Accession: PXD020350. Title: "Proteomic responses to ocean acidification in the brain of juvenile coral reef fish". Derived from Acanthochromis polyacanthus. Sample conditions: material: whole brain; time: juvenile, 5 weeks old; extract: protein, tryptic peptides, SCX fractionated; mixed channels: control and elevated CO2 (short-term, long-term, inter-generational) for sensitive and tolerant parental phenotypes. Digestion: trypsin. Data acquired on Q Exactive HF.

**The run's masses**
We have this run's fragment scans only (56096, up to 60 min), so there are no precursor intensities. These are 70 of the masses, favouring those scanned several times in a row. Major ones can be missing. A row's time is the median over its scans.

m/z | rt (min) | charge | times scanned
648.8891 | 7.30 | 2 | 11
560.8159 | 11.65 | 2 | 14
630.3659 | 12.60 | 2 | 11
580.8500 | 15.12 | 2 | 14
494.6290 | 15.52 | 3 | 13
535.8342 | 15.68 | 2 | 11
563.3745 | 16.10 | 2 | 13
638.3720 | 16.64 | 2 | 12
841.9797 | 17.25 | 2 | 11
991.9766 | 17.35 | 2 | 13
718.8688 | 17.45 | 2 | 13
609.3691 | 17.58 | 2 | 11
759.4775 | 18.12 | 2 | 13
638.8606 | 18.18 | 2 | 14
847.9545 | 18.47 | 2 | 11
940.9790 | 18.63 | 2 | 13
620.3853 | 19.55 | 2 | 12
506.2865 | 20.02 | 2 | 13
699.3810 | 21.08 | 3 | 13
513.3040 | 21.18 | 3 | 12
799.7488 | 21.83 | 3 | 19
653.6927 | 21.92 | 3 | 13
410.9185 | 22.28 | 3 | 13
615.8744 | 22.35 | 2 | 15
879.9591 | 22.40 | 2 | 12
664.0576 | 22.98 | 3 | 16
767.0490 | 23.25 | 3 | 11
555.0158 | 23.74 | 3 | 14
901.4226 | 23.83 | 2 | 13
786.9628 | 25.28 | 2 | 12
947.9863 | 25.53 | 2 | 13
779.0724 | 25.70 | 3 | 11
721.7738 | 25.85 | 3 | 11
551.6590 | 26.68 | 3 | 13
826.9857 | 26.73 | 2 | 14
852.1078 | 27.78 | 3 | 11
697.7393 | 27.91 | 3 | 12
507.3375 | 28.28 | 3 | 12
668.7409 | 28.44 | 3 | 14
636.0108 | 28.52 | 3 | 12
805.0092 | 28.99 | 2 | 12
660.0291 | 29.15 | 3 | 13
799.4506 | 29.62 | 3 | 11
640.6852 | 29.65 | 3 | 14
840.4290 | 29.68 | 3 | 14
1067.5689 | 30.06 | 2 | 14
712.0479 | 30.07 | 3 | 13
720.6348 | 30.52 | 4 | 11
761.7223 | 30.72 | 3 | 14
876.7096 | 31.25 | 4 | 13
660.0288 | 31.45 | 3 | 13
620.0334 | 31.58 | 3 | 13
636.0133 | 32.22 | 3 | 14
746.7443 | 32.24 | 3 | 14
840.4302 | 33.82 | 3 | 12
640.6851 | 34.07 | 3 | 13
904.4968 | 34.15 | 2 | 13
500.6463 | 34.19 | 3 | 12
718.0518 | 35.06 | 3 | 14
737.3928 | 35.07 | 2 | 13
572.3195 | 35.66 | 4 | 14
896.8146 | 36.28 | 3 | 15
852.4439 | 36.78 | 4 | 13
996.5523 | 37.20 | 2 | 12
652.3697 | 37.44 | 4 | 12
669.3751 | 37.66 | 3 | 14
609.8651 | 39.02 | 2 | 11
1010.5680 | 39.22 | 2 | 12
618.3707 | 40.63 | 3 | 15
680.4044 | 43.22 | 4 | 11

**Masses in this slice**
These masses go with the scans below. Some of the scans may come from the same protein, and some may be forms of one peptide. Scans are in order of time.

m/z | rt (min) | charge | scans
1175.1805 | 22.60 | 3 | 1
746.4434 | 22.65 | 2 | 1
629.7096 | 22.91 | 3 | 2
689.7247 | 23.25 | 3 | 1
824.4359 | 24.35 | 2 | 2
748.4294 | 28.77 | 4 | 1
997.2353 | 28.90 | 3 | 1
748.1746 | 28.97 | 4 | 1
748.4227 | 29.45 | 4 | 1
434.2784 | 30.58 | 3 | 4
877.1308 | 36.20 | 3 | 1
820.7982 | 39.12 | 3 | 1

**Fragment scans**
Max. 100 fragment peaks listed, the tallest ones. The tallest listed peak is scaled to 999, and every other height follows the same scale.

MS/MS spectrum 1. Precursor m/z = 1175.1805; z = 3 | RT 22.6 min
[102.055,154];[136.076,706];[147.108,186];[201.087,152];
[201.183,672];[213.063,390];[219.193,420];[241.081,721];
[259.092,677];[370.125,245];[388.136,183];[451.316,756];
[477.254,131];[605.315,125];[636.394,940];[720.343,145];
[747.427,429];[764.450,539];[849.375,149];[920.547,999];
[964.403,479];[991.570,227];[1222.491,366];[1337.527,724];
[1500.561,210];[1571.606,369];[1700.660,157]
Call: [+304.2054]-GDQDEDEEDYAEEEEEEDAAGVQGQK[+304.2054] via the M+1 peak (99%)
Fragment ions:
- y_6, 920.55
- y_3, 636.39
- y_1, 451.32
- b_9, 1337.53
- int. EE-H2O, 241.08
- imm(Y), 136.08
- int. EE, 259.09
- y_4, 764.45
- b_6, 964.40
- y_4-NH3, 747.43
- b_11, 1571.61
- b_8, 1222.49
- y_7, 991.57
- b_10, 1500.56
- b_12, 1700.66
- imm(E), 102.06
- int. AE, 201.09
- b_5, 849.38
- b_4, 720.34
- b_2, 477.25
- b_3, 605.32

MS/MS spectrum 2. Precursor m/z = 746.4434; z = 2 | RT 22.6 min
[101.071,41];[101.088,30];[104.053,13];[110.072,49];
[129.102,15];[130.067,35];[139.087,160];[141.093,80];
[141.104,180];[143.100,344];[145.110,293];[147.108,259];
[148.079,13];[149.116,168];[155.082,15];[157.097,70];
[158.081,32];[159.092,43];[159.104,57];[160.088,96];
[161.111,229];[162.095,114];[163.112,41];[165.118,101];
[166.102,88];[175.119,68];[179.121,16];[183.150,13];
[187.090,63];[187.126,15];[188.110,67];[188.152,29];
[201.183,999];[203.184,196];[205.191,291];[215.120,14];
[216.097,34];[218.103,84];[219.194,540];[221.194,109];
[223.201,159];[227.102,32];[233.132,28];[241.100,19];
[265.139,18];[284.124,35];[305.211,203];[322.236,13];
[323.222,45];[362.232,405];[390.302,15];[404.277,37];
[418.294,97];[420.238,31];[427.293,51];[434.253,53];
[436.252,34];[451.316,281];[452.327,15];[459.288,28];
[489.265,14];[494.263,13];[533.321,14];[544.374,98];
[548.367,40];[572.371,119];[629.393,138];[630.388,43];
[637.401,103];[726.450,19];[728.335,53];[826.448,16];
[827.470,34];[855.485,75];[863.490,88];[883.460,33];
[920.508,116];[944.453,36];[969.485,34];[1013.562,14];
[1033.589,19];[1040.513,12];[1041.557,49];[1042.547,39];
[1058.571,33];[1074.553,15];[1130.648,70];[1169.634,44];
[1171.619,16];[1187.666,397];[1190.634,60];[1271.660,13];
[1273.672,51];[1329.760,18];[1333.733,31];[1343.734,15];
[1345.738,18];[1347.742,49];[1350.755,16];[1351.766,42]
Call: [+304.2054]-GPLGPEWK[+304.2054] (99%)
Fragment ions:
- b_1, 362.23
- y_1, 451.32
- tag ion, 305.21
- b_4, 629.39
- b_3, 572.37
- y_5, 920.51
- y_2, 637.40
- a_3, 544.37
- y_4, 863.49
- b_6, 855.49
- y_7, 1130.65
- b_7, 1041.56
- imm(W), 159.09
- b_2, 459.29
- b_5, 726.45
- y_6, 1033.59
- a_7, 1013.56

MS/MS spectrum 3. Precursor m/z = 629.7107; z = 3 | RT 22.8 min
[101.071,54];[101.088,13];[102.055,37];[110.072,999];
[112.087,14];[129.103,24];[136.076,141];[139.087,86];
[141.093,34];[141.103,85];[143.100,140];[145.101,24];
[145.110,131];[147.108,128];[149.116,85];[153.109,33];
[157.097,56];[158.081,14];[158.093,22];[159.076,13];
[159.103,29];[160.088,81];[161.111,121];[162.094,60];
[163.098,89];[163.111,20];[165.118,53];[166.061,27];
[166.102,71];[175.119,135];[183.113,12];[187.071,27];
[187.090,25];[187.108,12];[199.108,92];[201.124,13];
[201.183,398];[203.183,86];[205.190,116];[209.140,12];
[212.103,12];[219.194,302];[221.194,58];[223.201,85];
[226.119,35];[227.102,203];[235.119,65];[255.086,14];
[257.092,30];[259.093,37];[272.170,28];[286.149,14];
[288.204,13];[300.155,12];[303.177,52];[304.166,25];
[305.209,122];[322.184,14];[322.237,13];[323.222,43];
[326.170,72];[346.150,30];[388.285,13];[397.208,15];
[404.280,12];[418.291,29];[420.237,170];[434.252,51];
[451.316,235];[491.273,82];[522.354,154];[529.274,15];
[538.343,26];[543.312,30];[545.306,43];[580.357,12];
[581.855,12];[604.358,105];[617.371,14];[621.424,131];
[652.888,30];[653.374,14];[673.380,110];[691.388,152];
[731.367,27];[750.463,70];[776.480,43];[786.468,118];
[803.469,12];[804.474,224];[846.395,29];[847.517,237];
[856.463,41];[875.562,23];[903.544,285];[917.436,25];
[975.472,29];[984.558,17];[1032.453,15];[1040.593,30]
Call: [+304.2054]-DALSLVHPEVAK[+304.2054] (99%)
Fragment ions:
- imm(H), 110.07
- b_6, 903.54
- y_5, 847.52
- y_1, 451.32
- b_5, 804.47
- int. PE, 227.10
- b_1, 420.24
- y_2, 522.35
- b_4, 691.39
- y_3, 621.42
- tag ion, 305.21
- b_5-H2O, 786.47
- b_4-H2O, 673.38
- b_3, 604.36
- int. PE-CO, 199.11
- b_2, 491.27
- int. PEV, 326.17
- y_4, 750.46
- int. HP, 235.12
- a_5, 776.48
- imm(E), 102.06
- b_7, 1040.59
- int. PEVA, 397.21
- int. LS, 201.12
- int. LS-H2O, 183.11
- int. EVA, 300.16

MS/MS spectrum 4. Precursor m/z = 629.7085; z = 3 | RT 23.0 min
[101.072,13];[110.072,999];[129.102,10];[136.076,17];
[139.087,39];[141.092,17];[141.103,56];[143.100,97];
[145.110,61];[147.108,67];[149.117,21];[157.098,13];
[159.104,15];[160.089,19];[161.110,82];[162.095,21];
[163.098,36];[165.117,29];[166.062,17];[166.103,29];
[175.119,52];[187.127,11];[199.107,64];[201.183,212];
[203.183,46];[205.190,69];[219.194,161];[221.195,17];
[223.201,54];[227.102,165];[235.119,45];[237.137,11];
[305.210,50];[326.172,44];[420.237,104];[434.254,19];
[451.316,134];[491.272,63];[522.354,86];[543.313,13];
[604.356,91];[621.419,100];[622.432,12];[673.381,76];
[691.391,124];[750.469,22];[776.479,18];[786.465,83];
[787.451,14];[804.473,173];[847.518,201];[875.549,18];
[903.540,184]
The same precursor as scan 3 and at about the same time. Shared peaks include that scan's b_4, b_5, b_6, y_1, y_2, y_3, y_4 and y_5.
Call: [+304.2054]-DALSLVHPEVAK[+304.2054] (99%)
Fragment ions:
- imm(H), 110.07
- y_5, 847.52
- b_6, 903.54
- b_5, 804.47
- int. PE, 227.10
- y_1, 451.32
- b_4, 691.39
- b_1, 420.24
- y_3, 621.42
- b_3, 604.36
- y_2, 522.35
- b_5-H2O, 786.47
- b_4-H2O, 673.38
- int. PE-CO, 199.11
- b_2, 491.27
- tag ion, 305.21
- int. HP, 235.12
- int. PEV, 326.17
- y_4, 750.47
- a_6, 875.55
- a_5, 776.48

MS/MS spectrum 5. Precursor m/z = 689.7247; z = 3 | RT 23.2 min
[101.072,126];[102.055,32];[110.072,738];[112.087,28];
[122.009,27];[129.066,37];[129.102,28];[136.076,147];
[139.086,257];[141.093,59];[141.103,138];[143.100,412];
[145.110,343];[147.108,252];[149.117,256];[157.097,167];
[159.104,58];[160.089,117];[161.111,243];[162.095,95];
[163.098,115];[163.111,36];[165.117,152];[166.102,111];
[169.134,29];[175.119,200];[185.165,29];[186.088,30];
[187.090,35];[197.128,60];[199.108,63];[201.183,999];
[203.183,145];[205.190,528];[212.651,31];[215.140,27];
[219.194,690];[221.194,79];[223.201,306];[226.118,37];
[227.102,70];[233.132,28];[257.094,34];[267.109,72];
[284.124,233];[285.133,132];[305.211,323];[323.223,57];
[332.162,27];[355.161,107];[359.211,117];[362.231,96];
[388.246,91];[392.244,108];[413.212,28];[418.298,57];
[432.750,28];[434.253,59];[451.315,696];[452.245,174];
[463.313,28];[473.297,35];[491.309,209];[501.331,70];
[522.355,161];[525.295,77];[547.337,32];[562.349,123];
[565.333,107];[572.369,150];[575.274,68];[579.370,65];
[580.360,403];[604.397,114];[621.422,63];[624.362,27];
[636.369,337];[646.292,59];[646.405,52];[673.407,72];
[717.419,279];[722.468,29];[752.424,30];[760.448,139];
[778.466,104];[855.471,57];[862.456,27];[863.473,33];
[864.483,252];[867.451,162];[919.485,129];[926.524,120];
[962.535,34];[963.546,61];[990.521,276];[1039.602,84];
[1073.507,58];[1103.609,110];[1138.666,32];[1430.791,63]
Call: [+304.2054]-M[+15.9949]IAPEGALVFHEK[+304.2054] via the M+1 peak (99%)
Fragment ions:
- imm(H), 110.07
- y_1, 451.32
- y_2, 580.36
- b_3, 636.37
- tag ion, 305.21
- y_3, 717.42
- b_7, 990.52
- y_4, 864.48
- int. PEG, 284.12
- b_1, 452.25
- b_3-CH4SO, 572.37
- b_6, 919.49
- y_2-H2O, 562.35
- b_7-CH4SO, 926.52
- y_3^2, 359.21
- b_8, 1103.61
- int. APEG, 355.16
- b_2, 565.33
- b_8-CH4SO, 1039.60
- b_2-CH4SO, 501.33
- y_10, 1430.79
- y_5, 963.55
- imm(E), 102.06
- y_4^2, 432.75
- b_5, 862.46

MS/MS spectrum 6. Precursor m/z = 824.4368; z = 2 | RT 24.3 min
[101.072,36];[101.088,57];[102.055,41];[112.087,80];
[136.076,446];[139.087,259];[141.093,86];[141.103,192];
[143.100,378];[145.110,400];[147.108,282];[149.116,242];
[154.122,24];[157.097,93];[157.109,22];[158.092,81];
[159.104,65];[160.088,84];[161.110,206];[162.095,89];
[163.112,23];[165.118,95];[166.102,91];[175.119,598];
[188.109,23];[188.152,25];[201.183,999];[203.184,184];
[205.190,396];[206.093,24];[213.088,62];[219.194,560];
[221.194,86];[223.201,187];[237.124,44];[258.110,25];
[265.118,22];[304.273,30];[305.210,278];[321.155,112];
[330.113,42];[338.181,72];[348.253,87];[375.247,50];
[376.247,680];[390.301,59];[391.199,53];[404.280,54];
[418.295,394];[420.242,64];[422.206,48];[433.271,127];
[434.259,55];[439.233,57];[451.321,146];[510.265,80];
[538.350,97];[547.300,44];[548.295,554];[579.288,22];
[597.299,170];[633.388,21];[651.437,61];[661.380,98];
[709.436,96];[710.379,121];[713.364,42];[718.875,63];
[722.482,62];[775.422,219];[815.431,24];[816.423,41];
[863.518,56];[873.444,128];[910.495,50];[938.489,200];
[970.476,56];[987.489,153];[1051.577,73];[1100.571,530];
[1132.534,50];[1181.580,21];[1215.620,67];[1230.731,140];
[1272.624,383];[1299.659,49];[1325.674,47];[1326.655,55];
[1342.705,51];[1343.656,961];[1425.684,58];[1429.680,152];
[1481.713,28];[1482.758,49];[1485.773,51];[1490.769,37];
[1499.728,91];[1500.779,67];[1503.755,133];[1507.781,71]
Call: [+304.2054]-AGDINYISATYR (99%)
Fragment ions:
- b_1, 376.25
- y_1, 175.12
- b_3, 548.30
- y_9, 1100.57
- imm(Y), 136.08
- y_11, 1272.62
- tag ion, 305.21
- b_5, 775.42
- b_6, 938.49
- y_5, 597.30
- y_8, 987.49
- y_7, 873.44
- b_2, 433.27
- y_6, 710.38
- y_2-NH3, 321.16
- b_4, 661.38
- a_1, 348.25
- y_1-NH3, 158.09
- imm(R-NH3), 112.09
- y_4, 510.27
- b_7, 1051.58
- y_2, 338.18
- y_3, 439.23
- int. INY, 391.20
- a_6, 910.50
- y_3-NH3, 422.21
- precursor-H2O^2, 815.43
- y_1-H2O, 157.11
- y_5-H2O, 579.29
- a_4, 633.39

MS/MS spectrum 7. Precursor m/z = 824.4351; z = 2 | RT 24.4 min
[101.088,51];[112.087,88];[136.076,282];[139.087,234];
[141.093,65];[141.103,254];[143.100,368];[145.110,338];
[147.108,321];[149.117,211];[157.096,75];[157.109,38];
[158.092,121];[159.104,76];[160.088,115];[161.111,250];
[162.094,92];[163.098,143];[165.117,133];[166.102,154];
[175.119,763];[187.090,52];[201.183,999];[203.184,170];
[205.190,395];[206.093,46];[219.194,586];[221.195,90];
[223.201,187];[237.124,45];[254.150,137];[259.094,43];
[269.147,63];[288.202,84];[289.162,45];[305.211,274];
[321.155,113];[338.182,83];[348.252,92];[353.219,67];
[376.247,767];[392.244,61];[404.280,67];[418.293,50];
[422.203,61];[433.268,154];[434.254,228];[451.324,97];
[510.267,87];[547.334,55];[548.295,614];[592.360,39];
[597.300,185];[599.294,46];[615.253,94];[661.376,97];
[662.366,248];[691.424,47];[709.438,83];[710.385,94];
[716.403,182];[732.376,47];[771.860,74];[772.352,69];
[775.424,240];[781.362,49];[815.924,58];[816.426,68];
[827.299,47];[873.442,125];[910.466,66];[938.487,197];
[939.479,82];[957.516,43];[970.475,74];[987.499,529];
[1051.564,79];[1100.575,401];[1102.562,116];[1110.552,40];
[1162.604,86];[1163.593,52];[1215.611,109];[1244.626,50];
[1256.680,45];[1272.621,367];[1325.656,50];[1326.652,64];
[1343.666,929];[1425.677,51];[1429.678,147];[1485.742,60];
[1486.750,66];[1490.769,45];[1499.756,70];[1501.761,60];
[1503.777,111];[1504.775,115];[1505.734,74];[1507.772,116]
Same precursor as scan 6 and at about the same time. The peaks in common include that scan's y_2, y_4, y_5, y_6, y_7, y_8, y_9 and y_11.
Call: [+304.2054]-AGDINYISATYR (99%)
Fragment ions:
- b_1, 376.25
- y_1, 175.12
- b_3, 548.30
- y_8, 987.50
- y_9, 1100.58
- y_11, 1272.62
- imm(Y), 136.08
- tag ion, 305.21
- b_5, 775.42
- b_6, 938.49
- y_5, 597.30
- b_2, 433.27
- y_7, 873.44
- y_1-NH3, 158.09
- y_2-NH3, 321.16
- y_10, 1215.61
- b_4, 661.38
- y_6, 710.39
- a_1, 348.25
- imm(R-NH3), 112.09
- y_4, 510.27
- y_2, 338.18
- b_7, 1051.56
- y_8-NH3, 970.48
- precursor-NH3^2+i, 816.43
- y_3-NH3, 422.20
- precursor-NH3^2, 815.92
- y_10-H2O^2, 599.29
- y_1-H2O, 157.11

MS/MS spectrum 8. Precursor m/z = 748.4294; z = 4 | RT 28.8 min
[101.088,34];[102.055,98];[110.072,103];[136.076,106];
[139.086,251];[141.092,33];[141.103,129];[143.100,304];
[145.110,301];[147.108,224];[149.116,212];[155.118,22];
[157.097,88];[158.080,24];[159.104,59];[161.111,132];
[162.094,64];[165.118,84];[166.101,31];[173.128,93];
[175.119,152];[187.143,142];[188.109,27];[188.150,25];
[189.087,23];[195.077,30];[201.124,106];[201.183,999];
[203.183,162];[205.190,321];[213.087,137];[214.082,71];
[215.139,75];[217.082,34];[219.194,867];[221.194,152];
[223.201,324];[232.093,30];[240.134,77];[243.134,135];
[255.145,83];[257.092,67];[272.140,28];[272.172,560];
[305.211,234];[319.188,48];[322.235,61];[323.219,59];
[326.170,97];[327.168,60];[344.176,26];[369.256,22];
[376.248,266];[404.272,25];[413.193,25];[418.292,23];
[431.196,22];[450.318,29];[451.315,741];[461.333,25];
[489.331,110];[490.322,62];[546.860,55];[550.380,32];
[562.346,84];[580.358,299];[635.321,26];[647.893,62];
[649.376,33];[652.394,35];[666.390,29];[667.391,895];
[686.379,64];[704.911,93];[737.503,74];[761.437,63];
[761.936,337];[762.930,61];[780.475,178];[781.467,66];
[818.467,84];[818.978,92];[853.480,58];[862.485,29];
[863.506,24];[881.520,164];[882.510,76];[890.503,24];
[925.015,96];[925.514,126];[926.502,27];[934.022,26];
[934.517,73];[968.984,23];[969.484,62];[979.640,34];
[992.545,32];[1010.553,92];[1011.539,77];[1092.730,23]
Call: [+304.2054]-K[+304.2054]LELSDNNLSGSLETLSEK[+304.2054] via the M+1 peak (99%)
Fragment ions:
- y_3, 667.39
- y_1, 451.32
- b_8^2, 761.94
- y_2, 580.36
- tag ion, 305.21
- y_4, 780.48
- y_5, 881.52
- b_12-NH3^2, 925.51
- imm(E), 102.06
- b_12-H2O^2, 925.02
- b_7^2, 704.91
- y_6, 1010.55
- b_9^2, 818.47
- y_2-H2O, 562.35
- b_1, 737.50
- b_12^2+i, 934.52
- int. SGS-H2O, 214.08
- b_3^2, 490.32
- b_6^2, 647.89
- b_10-NH3^2, 853.48
- b_4^2, 546.86
- b_3, 979.64
- y_3-H2O, 649.38
- y_6-H2O, 992.55
- int. SGS, 232.09
- b_12^2, 934.02
- y_5-H2O, 863.51
- b_11^2, 890.50
- b_4, 1092.73
- b_1^2, 369.26

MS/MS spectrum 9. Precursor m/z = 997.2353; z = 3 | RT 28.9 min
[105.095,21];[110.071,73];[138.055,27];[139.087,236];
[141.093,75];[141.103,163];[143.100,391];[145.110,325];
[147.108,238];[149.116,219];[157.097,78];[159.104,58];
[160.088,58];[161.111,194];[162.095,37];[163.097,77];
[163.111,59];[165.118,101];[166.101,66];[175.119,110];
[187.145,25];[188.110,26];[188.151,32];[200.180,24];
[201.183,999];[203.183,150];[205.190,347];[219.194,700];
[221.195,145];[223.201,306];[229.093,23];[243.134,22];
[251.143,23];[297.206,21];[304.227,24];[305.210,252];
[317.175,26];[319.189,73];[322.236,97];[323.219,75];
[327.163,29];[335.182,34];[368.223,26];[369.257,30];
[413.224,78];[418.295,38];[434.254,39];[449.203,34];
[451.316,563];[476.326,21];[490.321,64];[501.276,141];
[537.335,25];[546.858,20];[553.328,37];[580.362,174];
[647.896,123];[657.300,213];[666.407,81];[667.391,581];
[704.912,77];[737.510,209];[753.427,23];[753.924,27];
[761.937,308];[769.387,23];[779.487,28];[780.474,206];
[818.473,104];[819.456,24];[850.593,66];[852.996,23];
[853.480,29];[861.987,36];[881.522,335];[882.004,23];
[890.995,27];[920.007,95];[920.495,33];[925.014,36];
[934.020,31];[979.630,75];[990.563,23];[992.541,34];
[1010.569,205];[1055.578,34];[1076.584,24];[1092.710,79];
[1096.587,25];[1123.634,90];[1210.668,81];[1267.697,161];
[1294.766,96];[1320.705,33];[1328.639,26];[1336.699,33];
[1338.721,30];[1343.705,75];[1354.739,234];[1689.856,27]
Call: [+304.2054]-K[+304.2054]LELSDNNLSGSLETLSEK[+304.2054] (99%)
Fragment ions:
- y_3, 667.39
- y_1, 451.32
- y_5, 881.52
- b_8^2, 761.94
- tag ion, 305.21
- y_10, 1354.74
- b_1, 737.51
- y_4, 780.47
- y_6, 1010.57
- y_2, 580.36
- y_9, 1267.70
- b_6^2, 647.90
- b_9^2, 818.47
- b_6, 1294.77
- y_7, 1123.63
- y_8, 1210.67
- b_4, 1092.71
- b_7^2, 704.91
- b_3, 979.63
- b_2, 850.59
- b_3^2, 490.32
- y_7-H2O^2, 553.33
- b_10^2, 861.99
- b_12-H2O^2, 925.01
- y_6-H2O, 992.54
- y_10-H2O, 1336.70
- b_12^2, 934.02
- b_1^2, 369.26
- b_10-NH3^2, 853.48
- b_8-NH3^2+i, 753.92
- b_15-H2O^2, 1096.59
- b_13^2, 990.56
- b_8-NH3^2, 753.43
- b_10-H2O^2, 853.00
- b_11-NH3^2, 882.00
- b_4^2, 546.86

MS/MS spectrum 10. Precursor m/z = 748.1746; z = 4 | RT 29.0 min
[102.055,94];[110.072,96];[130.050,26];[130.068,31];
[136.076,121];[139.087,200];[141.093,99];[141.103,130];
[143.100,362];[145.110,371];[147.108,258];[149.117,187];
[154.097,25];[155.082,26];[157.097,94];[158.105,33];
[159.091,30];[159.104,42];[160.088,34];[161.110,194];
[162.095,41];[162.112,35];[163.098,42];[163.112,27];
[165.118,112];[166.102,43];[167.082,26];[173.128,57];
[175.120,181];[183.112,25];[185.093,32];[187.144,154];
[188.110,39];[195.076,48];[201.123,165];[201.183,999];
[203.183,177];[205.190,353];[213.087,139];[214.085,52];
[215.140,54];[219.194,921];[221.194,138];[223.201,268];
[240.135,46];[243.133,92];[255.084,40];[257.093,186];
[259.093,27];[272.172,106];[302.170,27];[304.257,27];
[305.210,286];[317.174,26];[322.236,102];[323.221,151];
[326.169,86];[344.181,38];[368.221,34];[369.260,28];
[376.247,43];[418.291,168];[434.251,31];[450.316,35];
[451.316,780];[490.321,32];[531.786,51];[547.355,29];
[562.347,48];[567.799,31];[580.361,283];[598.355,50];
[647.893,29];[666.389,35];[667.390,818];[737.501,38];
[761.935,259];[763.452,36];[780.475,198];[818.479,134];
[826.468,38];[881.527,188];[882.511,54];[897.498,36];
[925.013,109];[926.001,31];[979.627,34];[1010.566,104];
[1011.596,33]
Same neutral mass as scan 9, at another charge and at about the same time. Recurring here: that scan's b_8^2, b_9^2, y_1, y_2, y_3, y_4, y_5 and y_6.
Call: [+304.2054]-K[+304.2054]LELSDNNLSGSLETLSEK[+304.2054] (99%)
Fragment ions:
- y_3, 667.39
- y_1, 451.32
- tag ion, 305.21
- y_2, 580.36
- b_8^2, 761.94
- y_4, 780.48
- y_5, 881.53
- b_9^2, 818.48
- b_12-H2O^2, 925.01
- y_6, 1010.57
- imm(E), 102.06
- int. LET-H2O, 326.17
- y_2-H2O, 562.35
- int. LET, 344.18
- b_1, 737.50
- y_4-NH3, 763.45
- b_3, 979.63
- b_3^2, 490.32
- b_6^2, 647.89
- b_1^2, 369.26
- int. TLS, 302.17

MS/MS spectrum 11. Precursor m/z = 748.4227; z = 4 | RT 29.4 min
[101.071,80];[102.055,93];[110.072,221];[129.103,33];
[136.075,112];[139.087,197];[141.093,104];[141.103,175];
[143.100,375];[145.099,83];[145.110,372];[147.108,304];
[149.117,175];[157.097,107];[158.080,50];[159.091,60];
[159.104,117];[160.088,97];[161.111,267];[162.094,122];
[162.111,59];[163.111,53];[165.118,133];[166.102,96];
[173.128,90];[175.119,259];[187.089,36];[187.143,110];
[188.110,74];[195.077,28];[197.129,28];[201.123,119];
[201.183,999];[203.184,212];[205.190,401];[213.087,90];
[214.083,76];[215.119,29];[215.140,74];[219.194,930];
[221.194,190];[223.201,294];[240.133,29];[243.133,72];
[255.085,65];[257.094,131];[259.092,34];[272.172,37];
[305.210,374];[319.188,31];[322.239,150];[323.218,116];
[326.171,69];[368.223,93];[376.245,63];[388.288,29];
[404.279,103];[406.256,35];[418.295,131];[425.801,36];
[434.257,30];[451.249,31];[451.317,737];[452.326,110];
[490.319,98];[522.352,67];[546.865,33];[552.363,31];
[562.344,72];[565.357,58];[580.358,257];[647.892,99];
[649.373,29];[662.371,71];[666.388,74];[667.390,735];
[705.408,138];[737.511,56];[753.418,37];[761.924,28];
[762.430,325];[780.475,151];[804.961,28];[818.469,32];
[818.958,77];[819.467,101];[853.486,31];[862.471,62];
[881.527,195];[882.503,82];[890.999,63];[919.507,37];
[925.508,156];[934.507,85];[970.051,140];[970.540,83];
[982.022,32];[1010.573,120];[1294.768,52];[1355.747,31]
Against scan 9, this peptide measures about 0.98 Da heavier. The peaks in common include scan 9's b_6, b_6^2, y_1, y_2, y_3, y_4, y_5 and y_6. Shifted by that mass, divided by the ion's charge: scan 9's b_7^2 to 705.41, b_8^2 to 762.43, b_9^2 to 818.96, b_10^2 to 862.47, b_12^2 to 934.51.
Call: [+304.2054]-K[+304.2054]LELSDN[+0.9840]NLSGSLETLSEK[+304.2054] (90%); alternatively [+304.2054]-K[+304.2054]LELSDNN[+0.9840]LSGSLETLSEK[+304.2054] (5%)
The peaks do not settle the modification site.
Fragment ions (top candidate):
- y_1, 451.32
- y_3, 667.39
- tag ion, 305.21
- b_8^2, 762.43
- y_2, 580.36
- y_5, 881.53
- b_12-H2O^2, 925.51
- y_4, 780.48
- b_7^2, 705.41
- y_6, 1010.57
- b_9^2+i, 819.47
- b_6^2, 647.89
- b_3^2, 490.32
- imm(E), 102.06
- b_12^2, 934.51
- b_9^2, 818.96
- y_2-H2O, 562.34
- b_11^2, 891.00
- b_10^2, 862.47
- b_1, 737.51
- b_6, 1294.77
- b_8-H2O^2, 753.42
- b_2^2, 425.80
- b_4^2, 546.87
- b_10-H2O^2, 853.49
- y_3-H2O, 649.37

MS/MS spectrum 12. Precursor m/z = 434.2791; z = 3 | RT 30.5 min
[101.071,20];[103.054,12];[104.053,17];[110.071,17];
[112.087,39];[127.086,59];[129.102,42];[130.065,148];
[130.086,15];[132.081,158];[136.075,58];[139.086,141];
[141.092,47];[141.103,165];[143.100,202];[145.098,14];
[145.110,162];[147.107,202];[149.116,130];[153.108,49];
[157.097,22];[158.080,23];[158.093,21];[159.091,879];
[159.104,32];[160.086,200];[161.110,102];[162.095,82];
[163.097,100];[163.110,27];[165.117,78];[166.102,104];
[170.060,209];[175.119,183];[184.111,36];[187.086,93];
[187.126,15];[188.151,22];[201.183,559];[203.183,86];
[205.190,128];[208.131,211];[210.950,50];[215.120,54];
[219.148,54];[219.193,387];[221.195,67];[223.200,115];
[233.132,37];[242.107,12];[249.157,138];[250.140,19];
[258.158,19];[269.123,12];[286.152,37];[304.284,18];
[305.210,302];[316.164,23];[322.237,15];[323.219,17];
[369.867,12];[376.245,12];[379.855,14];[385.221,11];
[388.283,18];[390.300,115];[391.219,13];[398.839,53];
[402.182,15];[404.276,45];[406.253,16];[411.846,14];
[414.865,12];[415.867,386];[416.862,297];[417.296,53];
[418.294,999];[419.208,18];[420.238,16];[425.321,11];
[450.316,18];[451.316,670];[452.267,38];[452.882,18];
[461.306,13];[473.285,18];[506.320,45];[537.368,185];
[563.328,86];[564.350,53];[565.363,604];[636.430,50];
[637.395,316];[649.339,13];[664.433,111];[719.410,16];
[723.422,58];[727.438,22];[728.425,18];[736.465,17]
Call: unknown

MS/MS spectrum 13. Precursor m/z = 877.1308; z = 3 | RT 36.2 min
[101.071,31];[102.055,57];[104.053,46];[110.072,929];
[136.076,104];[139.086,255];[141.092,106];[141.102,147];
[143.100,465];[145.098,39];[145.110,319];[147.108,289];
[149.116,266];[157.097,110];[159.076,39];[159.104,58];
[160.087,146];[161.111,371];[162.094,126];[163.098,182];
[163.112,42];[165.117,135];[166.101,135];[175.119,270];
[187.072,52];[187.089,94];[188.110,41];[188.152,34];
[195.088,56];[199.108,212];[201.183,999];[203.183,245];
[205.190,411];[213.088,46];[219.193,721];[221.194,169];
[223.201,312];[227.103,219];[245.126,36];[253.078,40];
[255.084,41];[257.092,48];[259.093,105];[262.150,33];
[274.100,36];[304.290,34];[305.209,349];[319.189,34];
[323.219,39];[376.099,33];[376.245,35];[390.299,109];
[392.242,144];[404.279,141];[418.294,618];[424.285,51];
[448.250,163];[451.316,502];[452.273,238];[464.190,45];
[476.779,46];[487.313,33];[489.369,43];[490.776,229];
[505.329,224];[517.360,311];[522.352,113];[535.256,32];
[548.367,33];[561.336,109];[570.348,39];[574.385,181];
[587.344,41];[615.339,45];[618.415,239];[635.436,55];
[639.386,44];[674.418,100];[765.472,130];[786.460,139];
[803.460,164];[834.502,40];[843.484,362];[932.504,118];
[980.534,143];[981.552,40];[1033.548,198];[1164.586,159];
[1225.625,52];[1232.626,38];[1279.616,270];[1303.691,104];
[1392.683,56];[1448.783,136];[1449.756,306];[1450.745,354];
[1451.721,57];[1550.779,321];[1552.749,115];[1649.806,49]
Call: [+304.2054]-LVGPN[+0.9840]GHVTGIDMTEELISVSR (98%)
Fragment ions:
- imm(H), 110.07
- b_1, 418.29
- b_6, 843.48
- tag ion, 305.21
- y_14, 1550.78
- b_2, 517.36
- y_1, 175.12
- y_11, 1279.62
- b_7^2, 490.78
- y_9, 1033.55
- b_3, 574.39
- y_7, 803.46
- y_4, 448.25
- y_10, 1164.59
- b_7, 980.53
- b_5, 786.46
- y_8, 932.50
- a_1, 390.30
- y_5, 561.34
- y_6, 674.42
- imm(E), 102.06
- y_12, 1392.68
- imm(M), 104.05
- a_2, 489.37
- y_2-NH3, 245.13
- y_2, 262.15

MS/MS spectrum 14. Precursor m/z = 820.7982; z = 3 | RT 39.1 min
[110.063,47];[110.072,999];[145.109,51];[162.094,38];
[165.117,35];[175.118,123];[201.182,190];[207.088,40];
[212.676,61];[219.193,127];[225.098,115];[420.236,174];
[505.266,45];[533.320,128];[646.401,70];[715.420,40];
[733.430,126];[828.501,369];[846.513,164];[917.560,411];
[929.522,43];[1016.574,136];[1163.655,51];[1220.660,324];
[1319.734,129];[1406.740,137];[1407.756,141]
Call: [+304.2054]-DLISLAHSVGFSTPLLVSGSR (99%)
Fragment ions:
- imm(H), 110.07
- b_6, 917.56
- y_8, 828.50
- y_12, 1220.66
- b_1, 420.24
- b_5, 846.51
- y_14, 1406.74
- y_10, 1016.57
- y_13, 1319.73
- b_2, 533.32
- b_4, 733.43
- y_1, 175.12
- int. HS, 225.10
- b_3, 646.40
- y_11, 1163.66
- y_5, 505.27
- y_9, 929.52
- int. HS-H2O, 207.09
- b_4-H2O, 715.42

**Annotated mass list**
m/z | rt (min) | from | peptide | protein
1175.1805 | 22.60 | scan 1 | [+304.2054]-GDQDEDEEDYAEEEEEEDAAGVQGQK[+304.2054] via the M+1 peak | Acidic leucine-rich nuclear phosphoprotein 32 family member (A0A3Q1FED2)
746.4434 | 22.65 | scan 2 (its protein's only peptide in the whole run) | [+304.2054]-GPLGPEWK[+304.2054] | Phosphatidylinositol transfer protein beta isoform (A0A3Q1H7I1) (rests on one peptide)
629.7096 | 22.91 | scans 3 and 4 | [+304.2054]-DALSLVHPEVAK[+304.2054] | Arsenite methyltransferase (A0A3Q1FLX3)
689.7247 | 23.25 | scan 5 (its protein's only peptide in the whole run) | [+304.2054]-M[+15.9949]IAPEGALVFHEK[+304.2054] via the M+1 peak | Phosphatidylinositol transfer protein beta isoform (A0A3Q1H7I1) (rests on one peptide)
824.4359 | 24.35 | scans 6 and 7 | [+304.2054]-AGDINYISATYR | Arsenite methyltransferase (A0A3Q1FLX3)
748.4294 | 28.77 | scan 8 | [+304.2054]-K[+304.2054]LELSDNNLSGSLETLSEK[+304.2054] via the M+1 peak | Acidic leucine-rich nuclear phosphoprotein 32 family member (A0A3Q1FED2)
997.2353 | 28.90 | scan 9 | [+304.2054]-K[+304.2054]LELSDNNLSGSLETLSEK[+304.2054] | Acidic leucine-rich nuclear phosphoprotein 32 family member (A0A3Q1FED2)
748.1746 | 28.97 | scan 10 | [+304.2054]-K[+304.2054]LELSDNNLSGSLETLSEK[+304.2054] | Acidic leucine-rich nuclear phosphoprotein 32 family member (A0A3Q1FED2)
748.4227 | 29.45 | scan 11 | [+304.2054]-K[+304.2054]LELSDN[+0.9840]NLSGSLETLSEK[+304.2054] (site uncertain) | Acidic leucine-rich nuclear phosphoprotein 32 family member (A0A3Q1FED2)
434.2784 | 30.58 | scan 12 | unknown | -
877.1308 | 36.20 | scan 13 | [+304.2054]-LVGPN[+0.9840]GHVTGIDMTEELISVSR | Arsenite methyltransferase (A0A3Q1FLX3)
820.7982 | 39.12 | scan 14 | [+304.2054]-DLISLAHSVGFSTPLLVSGSR | Arsenite methyltransferase (A0A3Q1FLX3)

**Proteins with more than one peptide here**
- Scans 1, 8, 9, 10 and 11: 2 peptides of Acidic leucine-rich nuclear phosphoprotein 32 family member (A0A3Q1FED2). These scans cover residues 68-86 and 204-229 of its 247 residues.
- Scans 2 and 5: 2 peptides of Phosphatidylinositol transfer protein beta isoform (A0A3Q1H7I1). These scans cover residues 74-86 and 170-177 of its 268 residues.
- Scans 3, 4, 6, 7, 13 and 14: 4 peptides of Arsenite methyltransferase (A0A3Q1FLX3). These scans cover residues 47-58, 93-114, 217-237 and 249-260 of its 363 residues.